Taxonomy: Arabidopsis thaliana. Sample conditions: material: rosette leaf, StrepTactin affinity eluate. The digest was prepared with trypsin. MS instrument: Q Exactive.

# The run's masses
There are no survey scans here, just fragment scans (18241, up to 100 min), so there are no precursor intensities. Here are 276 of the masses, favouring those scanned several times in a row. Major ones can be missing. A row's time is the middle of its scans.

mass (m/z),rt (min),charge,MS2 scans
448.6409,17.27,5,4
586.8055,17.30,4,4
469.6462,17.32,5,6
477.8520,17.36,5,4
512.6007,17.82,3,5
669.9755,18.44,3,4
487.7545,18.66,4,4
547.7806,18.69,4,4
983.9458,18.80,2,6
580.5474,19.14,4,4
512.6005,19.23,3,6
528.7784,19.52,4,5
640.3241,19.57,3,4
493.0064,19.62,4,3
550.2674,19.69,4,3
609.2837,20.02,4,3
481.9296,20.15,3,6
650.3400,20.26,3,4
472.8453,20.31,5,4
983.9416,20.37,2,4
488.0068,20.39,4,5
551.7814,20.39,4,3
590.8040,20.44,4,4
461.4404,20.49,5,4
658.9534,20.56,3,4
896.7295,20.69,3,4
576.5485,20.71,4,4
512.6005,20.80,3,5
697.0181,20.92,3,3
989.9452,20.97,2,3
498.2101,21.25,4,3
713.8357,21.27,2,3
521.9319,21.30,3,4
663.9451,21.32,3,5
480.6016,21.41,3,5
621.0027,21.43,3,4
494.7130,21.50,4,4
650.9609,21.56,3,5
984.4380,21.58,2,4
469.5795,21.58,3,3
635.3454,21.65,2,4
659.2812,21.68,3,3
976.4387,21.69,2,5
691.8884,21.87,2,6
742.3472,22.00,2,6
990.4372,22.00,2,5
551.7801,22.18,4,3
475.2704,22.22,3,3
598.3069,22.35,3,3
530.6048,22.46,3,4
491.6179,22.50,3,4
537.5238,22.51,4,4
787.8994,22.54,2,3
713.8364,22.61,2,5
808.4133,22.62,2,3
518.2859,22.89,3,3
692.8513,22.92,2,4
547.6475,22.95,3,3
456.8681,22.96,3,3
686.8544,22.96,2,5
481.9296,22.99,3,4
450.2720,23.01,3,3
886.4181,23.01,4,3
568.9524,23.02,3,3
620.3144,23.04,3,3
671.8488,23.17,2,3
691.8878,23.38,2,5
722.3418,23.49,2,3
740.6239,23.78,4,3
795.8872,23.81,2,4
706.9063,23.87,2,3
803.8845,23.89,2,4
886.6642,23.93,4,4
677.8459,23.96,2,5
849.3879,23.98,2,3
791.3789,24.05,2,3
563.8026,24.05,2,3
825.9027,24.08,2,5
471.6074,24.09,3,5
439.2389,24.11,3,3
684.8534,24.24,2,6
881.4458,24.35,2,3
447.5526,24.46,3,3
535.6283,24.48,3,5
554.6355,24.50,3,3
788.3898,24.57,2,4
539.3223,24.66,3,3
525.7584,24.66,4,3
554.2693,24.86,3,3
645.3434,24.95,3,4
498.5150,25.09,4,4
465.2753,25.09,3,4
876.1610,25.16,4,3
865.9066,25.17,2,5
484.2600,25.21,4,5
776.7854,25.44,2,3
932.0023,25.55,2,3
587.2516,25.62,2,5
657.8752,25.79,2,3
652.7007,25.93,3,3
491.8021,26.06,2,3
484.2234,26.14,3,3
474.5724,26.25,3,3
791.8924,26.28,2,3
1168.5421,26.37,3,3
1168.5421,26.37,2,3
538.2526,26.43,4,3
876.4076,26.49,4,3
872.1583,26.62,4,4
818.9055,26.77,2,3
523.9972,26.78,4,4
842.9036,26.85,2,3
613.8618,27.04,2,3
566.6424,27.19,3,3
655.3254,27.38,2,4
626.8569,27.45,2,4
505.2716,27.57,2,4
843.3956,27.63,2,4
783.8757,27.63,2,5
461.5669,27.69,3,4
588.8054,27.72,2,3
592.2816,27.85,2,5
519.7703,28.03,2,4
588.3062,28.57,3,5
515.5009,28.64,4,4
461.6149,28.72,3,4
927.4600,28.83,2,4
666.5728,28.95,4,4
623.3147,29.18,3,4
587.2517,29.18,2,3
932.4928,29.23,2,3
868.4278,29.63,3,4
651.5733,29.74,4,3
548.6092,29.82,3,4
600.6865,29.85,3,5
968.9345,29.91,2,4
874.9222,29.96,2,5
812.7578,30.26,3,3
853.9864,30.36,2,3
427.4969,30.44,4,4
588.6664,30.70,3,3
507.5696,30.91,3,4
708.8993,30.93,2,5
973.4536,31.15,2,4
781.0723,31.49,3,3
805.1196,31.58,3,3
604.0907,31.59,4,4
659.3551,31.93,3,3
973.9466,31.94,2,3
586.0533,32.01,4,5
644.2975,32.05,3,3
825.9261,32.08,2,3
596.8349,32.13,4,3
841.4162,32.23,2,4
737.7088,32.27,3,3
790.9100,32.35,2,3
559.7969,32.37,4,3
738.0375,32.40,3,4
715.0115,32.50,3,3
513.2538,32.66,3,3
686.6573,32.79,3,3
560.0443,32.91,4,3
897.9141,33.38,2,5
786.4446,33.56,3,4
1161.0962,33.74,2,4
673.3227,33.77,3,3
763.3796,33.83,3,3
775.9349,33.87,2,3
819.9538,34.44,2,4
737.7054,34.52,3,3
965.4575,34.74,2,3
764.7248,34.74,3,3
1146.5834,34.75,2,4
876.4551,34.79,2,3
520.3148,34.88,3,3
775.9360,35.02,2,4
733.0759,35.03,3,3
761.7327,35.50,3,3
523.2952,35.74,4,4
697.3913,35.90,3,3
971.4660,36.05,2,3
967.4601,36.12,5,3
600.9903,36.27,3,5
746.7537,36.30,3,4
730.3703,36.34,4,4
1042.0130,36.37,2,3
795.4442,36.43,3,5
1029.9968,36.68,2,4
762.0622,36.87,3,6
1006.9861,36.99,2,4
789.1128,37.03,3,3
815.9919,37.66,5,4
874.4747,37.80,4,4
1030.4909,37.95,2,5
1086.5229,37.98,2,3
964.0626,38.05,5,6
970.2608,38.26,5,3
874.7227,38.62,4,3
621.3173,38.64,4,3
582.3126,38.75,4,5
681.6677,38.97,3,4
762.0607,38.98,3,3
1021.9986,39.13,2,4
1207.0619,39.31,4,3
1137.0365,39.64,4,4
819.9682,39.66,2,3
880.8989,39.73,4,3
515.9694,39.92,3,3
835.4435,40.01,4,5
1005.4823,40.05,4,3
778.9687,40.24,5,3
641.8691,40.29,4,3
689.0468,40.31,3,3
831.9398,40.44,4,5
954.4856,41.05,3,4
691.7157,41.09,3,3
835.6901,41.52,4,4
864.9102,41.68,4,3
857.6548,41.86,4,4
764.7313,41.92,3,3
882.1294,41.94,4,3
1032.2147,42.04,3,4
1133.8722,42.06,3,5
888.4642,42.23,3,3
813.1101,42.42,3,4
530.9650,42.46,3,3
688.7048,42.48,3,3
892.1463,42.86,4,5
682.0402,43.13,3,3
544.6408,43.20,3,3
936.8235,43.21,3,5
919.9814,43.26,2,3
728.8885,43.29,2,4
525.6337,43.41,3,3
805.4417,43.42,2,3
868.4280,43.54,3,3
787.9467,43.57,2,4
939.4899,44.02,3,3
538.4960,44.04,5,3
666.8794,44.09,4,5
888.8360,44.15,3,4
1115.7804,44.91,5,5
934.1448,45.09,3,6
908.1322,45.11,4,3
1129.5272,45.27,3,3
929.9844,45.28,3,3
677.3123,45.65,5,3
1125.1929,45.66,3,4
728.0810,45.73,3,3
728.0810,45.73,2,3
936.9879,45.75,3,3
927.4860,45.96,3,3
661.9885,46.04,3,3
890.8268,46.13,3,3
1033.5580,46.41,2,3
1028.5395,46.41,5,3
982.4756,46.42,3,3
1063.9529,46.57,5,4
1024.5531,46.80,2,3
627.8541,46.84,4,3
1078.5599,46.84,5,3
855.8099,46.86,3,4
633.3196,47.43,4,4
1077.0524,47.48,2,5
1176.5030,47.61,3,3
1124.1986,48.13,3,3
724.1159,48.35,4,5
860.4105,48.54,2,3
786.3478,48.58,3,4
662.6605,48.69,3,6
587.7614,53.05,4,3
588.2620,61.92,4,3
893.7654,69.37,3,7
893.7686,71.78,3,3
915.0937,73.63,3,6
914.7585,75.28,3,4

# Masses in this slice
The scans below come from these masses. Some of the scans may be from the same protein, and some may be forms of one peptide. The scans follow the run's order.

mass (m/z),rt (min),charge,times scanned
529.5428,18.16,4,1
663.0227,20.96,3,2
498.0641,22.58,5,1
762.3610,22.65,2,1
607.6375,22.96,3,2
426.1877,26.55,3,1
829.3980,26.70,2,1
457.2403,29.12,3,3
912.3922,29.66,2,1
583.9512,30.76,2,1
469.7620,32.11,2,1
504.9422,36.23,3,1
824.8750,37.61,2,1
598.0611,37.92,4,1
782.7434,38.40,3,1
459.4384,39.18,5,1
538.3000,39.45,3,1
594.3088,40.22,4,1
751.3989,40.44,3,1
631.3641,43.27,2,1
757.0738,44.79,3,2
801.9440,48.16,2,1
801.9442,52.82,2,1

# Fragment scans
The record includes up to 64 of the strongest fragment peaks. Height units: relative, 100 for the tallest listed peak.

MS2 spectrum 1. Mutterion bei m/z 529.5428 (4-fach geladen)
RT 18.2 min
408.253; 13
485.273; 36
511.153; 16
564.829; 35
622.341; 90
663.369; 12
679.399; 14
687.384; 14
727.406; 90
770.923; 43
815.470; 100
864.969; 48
Marked peaks: y14+++ at 485.273; y11++ at 564.829; y12++ at 622.341; y14++ at 727.406; y15++ at 770.923; y8 at 815.470; y17++ at 864.969
Sequence: VSTVSTSPIDGQKPGTSGLRK - probable

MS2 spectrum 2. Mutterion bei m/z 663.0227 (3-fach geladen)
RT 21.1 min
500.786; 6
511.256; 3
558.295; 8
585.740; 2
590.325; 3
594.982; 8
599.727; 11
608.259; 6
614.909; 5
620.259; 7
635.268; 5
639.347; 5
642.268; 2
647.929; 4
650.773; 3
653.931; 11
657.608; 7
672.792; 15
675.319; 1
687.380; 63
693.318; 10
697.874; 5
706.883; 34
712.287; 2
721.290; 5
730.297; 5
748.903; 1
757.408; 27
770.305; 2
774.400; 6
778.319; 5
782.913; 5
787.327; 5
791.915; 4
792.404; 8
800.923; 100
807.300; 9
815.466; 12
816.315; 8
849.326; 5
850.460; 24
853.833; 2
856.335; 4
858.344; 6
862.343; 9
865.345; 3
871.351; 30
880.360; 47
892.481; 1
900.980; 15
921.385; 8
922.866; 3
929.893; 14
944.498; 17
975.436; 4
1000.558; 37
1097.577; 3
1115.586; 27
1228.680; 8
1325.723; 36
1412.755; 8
Compared with scan 1, the neutral mass is about 128.10 Da lighter. Shifted by that mass, divided by the ion's charge: scan 1's y8 to 687.380 (y7 here), y11++ to 500.786 (y10++ here), y12++ to 558.295 (y11++ here), y15++ to 706.883 (y14++ here), y17++ to 800.923 (y16++ here).
Marked peaks: y10++ at 500.786; int(PIDGQ) at 511.256; y11++ at 558.295; y6 at 590.325; int(PIDGQK) at 639.347; y7 at 687.380; y14-H2O++ at 697.874; y14++ at 706.883; y15-NH3++ at 748.903; y15++ at 757.408; y16-H2O++ at 791.915; y16-NH3++ at 792.404; y16++ at 800.923; y8 at 815.466; y17++ at 850.460; y18++ at 900.980; y19++ at 944.498; y10 at 1000.558; y11-H2O at 1097.577; y11 at 1115.586; y12 at 1228.680; y13 at 1325.723; y14 at 1412.755
Sequence: VSTVSTSPIDGQKPGTSGLR - secure

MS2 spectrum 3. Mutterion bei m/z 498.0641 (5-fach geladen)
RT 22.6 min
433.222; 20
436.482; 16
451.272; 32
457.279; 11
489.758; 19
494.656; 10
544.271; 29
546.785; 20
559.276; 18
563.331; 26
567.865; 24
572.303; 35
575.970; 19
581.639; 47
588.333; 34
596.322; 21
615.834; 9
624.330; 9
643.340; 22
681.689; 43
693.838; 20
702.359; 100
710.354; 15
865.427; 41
Marked peaks: y6++ at 433.222; y3 at 451.272; y7++ at 489.758; prec-NH3^5 at 494.656; y8++ at 546.785; b5 at 559.276; y14+++ at 581.639; y4 at 588.333; y9++ at 596.322; y15+++ at 624.330; y16+++ at 643.340; y17+++ at 681.689; y11-NH3++ at 693.838; y5 at 702.359; y6 at 865.427
Sequence: SLDKN[Deamidated]GKPNKPDVNLYNHYLR - favoured; or SLDKNGKPN[Deamidated]KPDVNLYNHYLR - outside chance

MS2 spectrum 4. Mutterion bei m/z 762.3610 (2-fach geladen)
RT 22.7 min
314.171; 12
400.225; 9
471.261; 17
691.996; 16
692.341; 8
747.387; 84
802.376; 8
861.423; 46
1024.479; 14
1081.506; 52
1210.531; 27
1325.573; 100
Marked peaks: b3 at 314.171; y4 at 400.225; y7 at 747.387; y8 at 861.423; y9 at 1024.479; y10 at 1081.506; y11 at 1210.531; y12 at 1325.573
Sequence: VVDEGYNPSYGARP - secure

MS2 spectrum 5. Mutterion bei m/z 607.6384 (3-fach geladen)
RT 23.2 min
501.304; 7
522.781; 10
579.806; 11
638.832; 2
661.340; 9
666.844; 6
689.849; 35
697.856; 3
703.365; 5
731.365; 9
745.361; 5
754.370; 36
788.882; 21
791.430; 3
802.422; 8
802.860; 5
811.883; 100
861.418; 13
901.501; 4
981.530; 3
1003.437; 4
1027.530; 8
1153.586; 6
Marked peaks: y9++ at 522.781; y10++ at 579.806; y11++ at 661.340; y12++ at 689.849; y13-H2O++ at 745.361; y13++ at 754.370; y14++ at 811.883; y15++ at 861.418; y9-NH3 at 1027.530
Sequence: VVDEGYNPS[Formyl]YGARPLR - outside chance

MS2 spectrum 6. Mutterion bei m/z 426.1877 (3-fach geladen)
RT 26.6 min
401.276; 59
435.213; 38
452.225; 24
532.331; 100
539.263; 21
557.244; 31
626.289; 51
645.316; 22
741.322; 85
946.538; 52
Marked peaks: y7++ at 435.213; y3 at 452.225; y4 at 539.263; y9++ at 557.244; y5 at 626.289; y6 at 741.322
Sequence: YDEKDSSYNR - secure

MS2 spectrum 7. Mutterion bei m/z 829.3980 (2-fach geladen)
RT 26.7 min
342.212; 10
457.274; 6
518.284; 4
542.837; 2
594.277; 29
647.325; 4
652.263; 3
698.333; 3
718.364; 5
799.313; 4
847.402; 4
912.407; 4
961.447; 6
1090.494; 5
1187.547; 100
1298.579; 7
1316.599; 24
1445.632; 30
Marked peaks: y4 at 518.284; y10++ at 594.277; y5 at 647.325; y6 at 718.364; y7 at 847.402; y8 at 961.447; y9 at 1090.494; y10 at 1187.547; y11-H2O at 1298.579; y11 at 1316.599; y12 at 1445.632
Sequence: VLEEPENEAEELEK - secure

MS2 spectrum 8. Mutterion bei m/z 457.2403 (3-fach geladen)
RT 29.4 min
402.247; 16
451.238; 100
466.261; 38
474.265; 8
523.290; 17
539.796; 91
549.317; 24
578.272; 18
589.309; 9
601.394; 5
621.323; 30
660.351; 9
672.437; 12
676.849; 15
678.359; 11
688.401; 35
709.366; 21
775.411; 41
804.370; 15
Marked peaks: y3 at 402.247; prec-H2O+++ at 451.238; y7++ at 466.261; y8++ at 539.796; y4 at 549.317; b4-NH3 at 578.272; y9++ at 621.323; y5-H2O at 660.351; y5 at 678.359; y6 at 775.411; b6-NH3 at 804.370
Sequence: QYFRPEFLNR - secure

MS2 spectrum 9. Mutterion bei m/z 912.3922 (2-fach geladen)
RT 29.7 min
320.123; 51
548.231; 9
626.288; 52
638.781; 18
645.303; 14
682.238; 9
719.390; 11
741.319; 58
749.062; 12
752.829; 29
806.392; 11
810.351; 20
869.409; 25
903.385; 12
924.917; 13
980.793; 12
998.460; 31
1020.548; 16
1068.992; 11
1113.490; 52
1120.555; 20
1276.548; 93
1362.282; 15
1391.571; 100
Marked peaks: b3 at 320.123; b5 at 548.231; y5 at 626.288; y10++ at 638.781; y6 at 741.319; y12++ at 752.829; y13++ at 810.351; y7 at 869.409; prec-H2O++ at 903.385; y8 at 998.460; y9 at 1113.490; y10 at 1276.548; y11 at 1391.571
Sequence: GFDLDYDEKDSSYNR - secure

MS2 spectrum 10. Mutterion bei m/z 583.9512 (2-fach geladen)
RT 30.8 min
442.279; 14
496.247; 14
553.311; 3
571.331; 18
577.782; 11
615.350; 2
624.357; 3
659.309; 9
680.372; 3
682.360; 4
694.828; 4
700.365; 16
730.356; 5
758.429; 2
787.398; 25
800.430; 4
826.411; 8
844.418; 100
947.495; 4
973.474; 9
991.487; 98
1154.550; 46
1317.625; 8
Marked peaks: none made
Sequence: no confident match

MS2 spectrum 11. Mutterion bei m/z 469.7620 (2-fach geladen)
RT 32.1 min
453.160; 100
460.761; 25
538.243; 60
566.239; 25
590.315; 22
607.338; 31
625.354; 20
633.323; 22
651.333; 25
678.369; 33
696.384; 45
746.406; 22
Marked peaks: b4 at 453.160; prec-H2O++ at 460.761; a5 at 538.243; b5 at 566.239; y5-H2O at 607.338; y5 at 625.354; y6-H2O at 678.369; y6 at 696.384
Sequence: EIADILLK plus an aluminium ion in place of three protons (+23.958 Da), site not determined - probable

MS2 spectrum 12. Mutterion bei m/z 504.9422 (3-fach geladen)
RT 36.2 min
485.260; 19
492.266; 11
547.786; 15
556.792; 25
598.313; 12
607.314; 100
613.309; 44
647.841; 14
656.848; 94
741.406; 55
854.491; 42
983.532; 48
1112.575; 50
Marked peaks: y7++ at 492.266; y8-H2O++ at 547.786; y8++ at 556.792; y9-H2O++ at 598.313; y9++ at 607.314; y4 at 613.309; y10-H2O++ at 647.841; y10++ at 656.848; y5 at 741.406; y6 at 854.491; y7 at 983.532; y8 at 1112.575
Sequence: SLVTEELKQYFR - secure

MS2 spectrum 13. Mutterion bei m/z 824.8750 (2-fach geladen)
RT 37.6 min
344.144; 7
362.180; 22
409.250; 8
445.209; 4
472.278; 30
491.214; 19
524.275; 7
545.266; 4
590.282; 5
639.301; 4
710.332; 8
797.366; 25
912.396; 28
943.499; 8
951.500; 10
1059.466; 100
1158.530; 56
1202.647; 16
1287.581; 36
Marked peaks: int(DVE) at 344.144; y3 at 409.250; b4 at 491.214; y4 at 524.275; b5 at 590.282; y5 at 639.301; y6 at 710.332; y7 at 797.366; y8 at 912.396; y9 at 1059.466; y10 at 1158.530; y11 at 1287.581
Sequence: FDVEVFDSADDYVK - secure

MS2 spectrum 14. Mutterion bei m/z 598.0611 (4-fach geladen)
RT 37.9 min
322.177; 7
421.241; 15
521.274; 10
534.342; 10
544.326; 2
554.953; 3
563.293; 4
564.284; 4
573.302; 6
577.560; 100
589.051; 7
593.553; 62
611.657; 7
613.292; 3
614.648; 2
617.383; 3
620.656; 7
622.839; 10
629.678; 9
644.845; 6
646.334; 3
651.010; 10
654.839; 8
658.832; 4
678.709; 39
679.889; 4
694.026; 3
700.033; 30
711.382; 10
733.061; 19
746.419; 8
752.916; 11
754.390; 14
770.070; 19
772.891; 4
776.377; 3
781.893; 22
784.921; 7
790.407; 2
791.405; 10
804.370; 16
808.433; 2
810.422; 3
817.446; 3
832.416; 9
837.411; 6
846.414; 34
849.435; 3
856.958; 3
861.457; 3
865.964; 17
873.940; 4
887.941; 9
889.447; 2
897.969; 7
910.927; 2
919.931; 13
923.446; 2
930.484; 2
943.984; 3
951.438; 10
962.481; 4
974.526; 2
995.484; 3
Marked peaks: y4 at 534.342; prec-H2O++++ at 593.553; y10-CH4SO++ at 622.839; y10-NH3++ at 646.334; y15+++ at 651.010; y10++ at 654.839; y16+++ at 700.033; y11++ at 711.382; y6-CH4SO at 746.419; y12-CH4SO++ at 752.916; y17+++ at 754.390; b12-NH3++ at 781.893; y12++ at 784.921; b12++ at 790.407; b6-NH3 at 804.370; y6 at 810.422; b13-NH3++ at 846.414; y13++ at 849.435; y14-CH4SO++ at 865.964; y14-NH3++ at 889.447; y14++ at 897.969; b14-NH3++ at 919.931; b7-NH3 at 951.438; y8-CH4SO at 974.526
Sequence: QYFRPEFLNRLDEM[Oxidation]IVFR - secure

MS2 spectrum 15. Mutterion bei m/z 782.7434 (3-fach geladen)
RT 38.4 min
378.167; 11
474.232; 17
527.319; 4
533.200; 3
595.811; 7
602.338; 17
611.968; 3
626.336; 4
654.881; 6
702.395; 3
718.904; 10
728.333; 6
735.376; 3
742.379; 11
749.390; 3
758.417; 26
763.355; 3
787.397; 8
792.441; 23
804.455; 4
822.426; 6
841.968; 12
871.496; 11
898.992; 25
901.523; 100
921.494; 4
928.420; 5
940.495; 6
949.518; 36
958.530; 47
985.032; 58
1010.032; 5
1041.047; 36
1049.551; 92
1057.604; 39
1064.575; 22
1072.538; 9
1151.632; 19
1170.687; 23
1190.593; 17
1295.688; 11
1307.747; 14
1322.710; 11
Marked peaks: b3 at 378.167; y4 at 474.232; y13++ at 718.904; y7 at 758.417; y14++ at 792.441; y15++ at 841.968; y8 at 871.496; y16++ at 898.992; y17++ at 949.518; y9 at 958.530; y18++ at 985.032; y19-NH3++ at 1041.047; y19++ at 1049.551; y10 at 1057.604; y11 at 1170.687; y12 at 1307.747
Sequence: TFEATNVFEHLVSIGVKPDSR - secure

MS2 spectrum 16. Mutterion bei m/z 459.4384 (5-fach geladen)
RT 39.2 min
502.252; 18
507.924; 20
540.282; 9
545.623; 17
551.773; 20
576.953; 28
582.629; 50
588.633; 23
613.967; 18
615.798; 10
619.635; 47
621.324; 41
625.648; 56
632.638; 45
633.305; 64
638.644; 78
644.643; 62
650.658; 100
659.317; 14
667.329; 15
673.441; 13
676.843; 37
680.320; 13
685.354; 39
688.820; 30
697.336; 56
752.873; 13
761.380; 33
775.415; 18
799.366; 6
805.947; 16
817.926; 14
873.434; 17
Marked peaks: y11+++ at 507.924; y12+++ at 545.623; y8++ at 551.773; y13+++ at 588.633; y9++ at 633.305; b6 at 659.317; y10-NH3++ at 688.820; y10++ at 697.336; y11-NH3++ at 752.873; y11++ at 761.380; y6 at 799.366; y12++ at 817.926; y13-H2O++ at 873.434
Sequence: SLVTEELKQYFRPEFLNR + an aluminium ion in place of three protons (+23.958 Da) (site open) - uncertain

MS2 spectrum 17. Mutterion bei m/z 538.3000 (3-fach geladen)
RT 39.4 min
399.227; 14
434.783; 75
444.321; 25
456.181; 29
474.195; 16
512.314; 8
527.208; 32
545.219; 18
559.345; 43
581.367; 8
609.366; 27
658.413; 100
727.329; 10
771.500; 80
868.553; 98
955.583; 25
Marked peaks: int(VDLA) at 399.227; y8++ at 434.783; y4 at 444.321; b5-H2O at 527.208; b5 at 545.219; y5 at 559.345; int(PLVDLA) at 609.366; y6 at 658.413; b7-H2O at 727.329; y7 at 771.500; y8 at 868.553; y9 at 955.583
Sequence: ESQEALSPLVDLALK - secure

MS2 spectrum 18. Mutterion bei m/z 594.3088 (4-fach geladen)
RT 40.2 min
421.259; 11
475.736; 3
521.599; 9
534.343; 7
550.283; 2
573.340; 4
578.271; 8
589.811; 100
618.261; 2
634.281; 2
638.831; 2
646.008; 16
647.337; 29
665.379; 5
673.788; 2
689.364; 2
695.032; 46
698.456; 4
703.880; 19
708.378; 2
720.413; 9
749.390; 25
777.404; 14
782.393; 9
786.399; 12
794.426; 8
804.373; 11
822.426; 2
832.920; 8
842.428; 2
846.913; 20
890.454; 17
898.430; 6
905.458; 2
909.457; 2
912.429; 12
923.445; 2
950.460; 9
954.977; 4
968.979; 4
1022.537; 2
Against scan 14, the neutral mass is about 15.01 Da lighter. Recurring here: scan 14's y4. Shifted by that mass, divided by the ion's charge: that scan's y10++ to 647.337, y11++ to 703.880, y12++ to 777.404, y14++ to 890.454, y15+++ to 646.008.
Marked peaks: y3 at 421.259; b7-H2O++ at 475.736; y4 at 534.343; b4-NH3 at 578.271; y9++ at 589.811; y10-NH3++ at 638.831; y15+++ at 646.008; y10++ at 647.337; y5 at 665.379; y16+++ at 695.032; y11++ at 703.880; y17+++ at 749.390; y12++ at 777.404; b12-NH3++ at 782.393; y6 at 794.426; b6-NH3 at 804.373; y13-H2O++ at 832.920; b13-NH3++ at 846.913; y14++ at 890.454; y7 at 909.457; b14-NH3++ at 912.429; b7-H2O at 950.460; b15-NH3++ at 968.979; y8 at 1022.537
Sequence: QYFRPEFLN[Deamidated]RLDEMIVFR - secure

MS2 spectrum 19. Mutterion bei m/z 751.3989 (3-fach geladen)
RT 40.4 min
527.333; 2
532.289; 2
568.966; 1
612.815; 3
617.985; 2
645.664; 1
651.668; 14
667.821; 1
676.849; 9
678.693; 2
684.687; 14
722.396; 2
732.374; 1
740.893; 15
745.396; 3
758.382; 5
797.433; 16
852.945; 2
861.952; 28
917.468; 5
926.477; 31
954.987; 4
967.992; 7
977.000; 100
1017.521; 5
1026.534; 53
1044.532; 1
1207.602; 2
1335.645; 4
Against scan 12, this peptide measures about 739.37 Da heavier. Shifted by that mass, divided by the ion's charge: that scan's y7++ to 861.952 (y13++ here), y8++ to 926.477 (y14++ here), y9++ to 977.000 (y15++ here), y10++ to 1026.534 (y16++ here).
Marked peaks: y4 at 532.289; y9++ at 612.815; y15+++ at 651.668; y10++ at 676.849; y16+++ at 684.687; y11-NH3++ at 732.374; y11++ at 740.893; prec-H2O+++ at 745.396; y6 at 758.382; y12++ at 797.433; y13-H2O++ at 852.945; y13++ at 861.952; y14-H2O++ at 917.468; y14++ at 926.477; y15-H2O++ at 967.992; y15++ at 977.000; y16-H2O++ at 1017.521; y16++ at 1026.534; y8-NH3 at 1044.532; y9-NH3 at 1207.602; y10-NH3 at 1335.645
Sequence: SLVTEELKQYFRPEFLN[Ammonia-loss]R - favoured

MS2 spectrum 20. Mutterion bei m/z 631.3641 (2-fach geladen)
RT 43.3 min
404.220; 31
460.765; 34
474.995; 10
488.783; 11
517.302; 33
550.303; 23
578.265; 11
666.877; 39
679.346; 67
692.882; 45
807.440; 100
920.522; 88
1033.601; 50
Marked peaks: y6++ at 404.220; y7++ at 460.765; y8++ at 517.302; y4 at 550.303; y5 at 679.346; y6 at 807.440; y7 at 920.522; y8 at 1033.601
Sequence: DILLKEVFER - secure

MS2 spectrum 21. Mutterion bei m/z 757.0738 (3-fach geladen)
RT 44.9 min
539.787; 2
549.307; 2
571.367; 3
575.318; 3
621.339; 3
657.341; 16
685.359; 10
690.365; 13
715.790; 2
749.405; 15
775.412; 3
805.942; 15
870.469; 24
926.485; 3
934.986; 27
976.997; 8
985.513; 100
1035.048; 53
Compared with scan 12, the neutral mass is about 756.39 Da heavier. Shifted by that mass, divided by the ion's charge: that scan's y7++ to 870.469 (y13++ here), y8++ to 934.986 (y14++ here), y9++ to 985.513 (y15++ here), y10++ to 1035.048 (y16++ here).
Marked peaks: y8++ at 539.787; y4 at 549.307; y15+++ at 657.341; y10++ at 685.359; y16+++ at 690.365; y11++ at 749.405; y6 at 775.412; y12++ at 805.942; y13++ at 870.469; y14-NH3++ at 926.485; y14++ at 934.986; y15-NH3++ at 976.997; y15++ at 985.513; y16++ at 1035.048
Sequence: SLVTEELKQYFRPEFLNR - secure

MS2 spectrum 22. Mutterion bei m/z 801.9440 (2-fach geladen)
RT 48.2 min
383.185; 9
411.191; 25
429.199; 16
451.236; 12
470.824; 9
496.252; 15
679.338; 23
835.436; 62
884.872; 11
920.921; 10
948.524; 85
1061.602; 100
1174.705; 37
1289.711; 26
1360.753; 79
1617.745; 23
Marked peaks: b4-H2O at 411.191; b4 at 429.199; y3 at 451.236; y5 at 679.338; y6 at 835.436; y7 at 948.524; y8 at 1061.602; y9 at 1174.705; y10 at 1289.711; y11 at 1360.753
Sequence: EIADILLK[Formyl]EVFER - probable

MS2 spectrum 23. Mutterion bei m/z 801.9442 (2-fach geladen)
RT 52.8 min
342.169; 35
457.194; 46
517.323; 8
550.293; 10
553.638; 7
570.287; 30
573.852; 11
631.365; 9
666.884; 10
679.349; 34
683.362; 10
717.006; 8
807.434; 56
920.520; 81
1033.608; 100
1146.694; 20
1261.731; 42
Relative to scan 20, the neutral mass is about 341.16 Da heavier. The peaks in common include that scan's y4, y5, y6, y7 and y8.
Marked peaks: b3 at 342.169; b4 at 457.194; y4 at 550.293; b5 at 570.287; y9++ at 573.852; y10++ at 631.365; y11++ at 666.884; y5 at 679.349; b6 at 683.362; y6 at 807.434; y7 at 920.520; y8 at 1033.608; y9 at 1146.694; y10 at 1261.731
Sequence: [Formyl]-EIADILLKEVFER - probable

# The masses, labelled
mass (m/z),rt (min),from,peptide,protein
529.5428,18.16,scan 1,VSTVSTSPIDGQKPGTSGLRK,"phosphoglucomutase (alpha-D-glucose-1,6-bisphosphate-dependent) (A0A7G2DSK9)"
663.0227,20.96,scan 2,VSTVSTSPIDGQKPGTSGLR,"phosphoglucomutase (alpha-D-glucose-1,6-bisphosphate-dependent) (A0A7G2DSK9)"
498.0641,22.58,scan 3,SLDKN[Deamidated]GKPNKPDVNLYNHYLR (uncertain),At1g26460
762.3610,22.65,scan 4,VVDEGYNPSYGARP,CLPC1
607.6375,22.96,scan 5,VVDEGYNPS[Formyl]YGARPLR (only a guess),"CLPC1, if the peptide is right"
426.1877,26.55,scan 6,YDEKDSSYNR,CLPC1
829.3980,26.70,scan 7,VLEEPENEAEELEK,"phosphoglucomutase (alpha-D-glucose-1,6-bisphosphate-dependent) (A0A7G2DSK9)"
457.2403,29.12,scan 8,QYFRPEFLNR,CLPC1 (or a close relative)
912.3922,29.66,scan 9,GFDLDYDEKDSSYNR,CLPC1
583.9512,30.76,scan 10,unassigned,-
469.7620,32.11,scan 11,"EIADILLK and an aluminium ion in place of three protons (+23.958 Da), position not fixed by the fragments",CLPC1
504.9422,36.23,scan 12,SLVTEELKQYFR,CLPC1 (or a close relative)
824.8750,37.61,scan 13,FDVEVFDSADDYVK,"phosphoglucomutase (alpha-D-glucose-1,6-bisphosphate-dependent) (A0A7G2DSK9)"
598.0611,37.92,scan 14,QYFRPEFLNRLDEM[Oxidation]IVFR,CLPC1 (or a close relative)
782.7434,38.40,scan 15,TFEATNVFEHLVSIGVKPDSR,At1g26460
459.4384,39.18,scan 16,SLVTEELKQYFRPEFLNR with an aluminium ion in place of three protons (+23.958 Da) (unlocalised) (only a guess),"CLPC1 (or a close relative), if the peptide is right"
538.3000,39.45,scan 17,ESQEALSPLVDLALK,"phosphoglucomutase (alpha-D-glucose-1,6-bisphosphate-dependent) (A0A7G2DSK9)"
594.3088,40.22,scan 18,QYFRPEFLN[Deamidated]RLDEMIVFR,CLPC1 (or a close relative)
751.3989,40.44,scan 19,SLVTEELKQYFRPEFLN[Ammonia-loss]R (uncertain),"CLPC1 (or a close relative), if the peptide is right"
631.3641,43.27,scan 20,DILLKEVFER,CLPC1
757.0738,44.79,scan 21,SLVTEELKQYFRPEFLNR,CLPC1 (or a close relative)
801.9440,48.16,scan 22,EIADILLK[Formyl]EVFER,CLPC1
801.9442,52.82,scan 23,[Formyl]-EIADILLKEVFER,CLPC1

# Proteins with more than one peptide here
- Scans 1, 2, 7, 13 and 17: 5 peptides of phosphoglucomutase (alpha-D-glucose-1,6-bisphosphate-dependent) (AT9943_LOCUS2029, A0A7G2DSK9). These scans cover residues 622-635, 855-875, 1039-1052 and 1402-1416 of its 1433 residues.
- Scans 3 and 15: 2 peptides of Pentatricopeptide repeat-containing protein At1g26460, mitochondrial (At1g26460, Q9FZD1). These scans cover residues 143-163 and 521-541 of its 630 residues.
- Scans 4, 6, 8, 9, 11, 12, 14, 18, 20, 21, 22 and 23: 10 peptides of Chaperone protein ClpC1, chloroplastic (CLPC1, Q9FI56). These scans cover residues 773-787, 790-815, 824-836 and 854-867 of its 929 residues. 4 of the peptides could also come from a close relative. Scans 5, 16 and 19 may belong here too.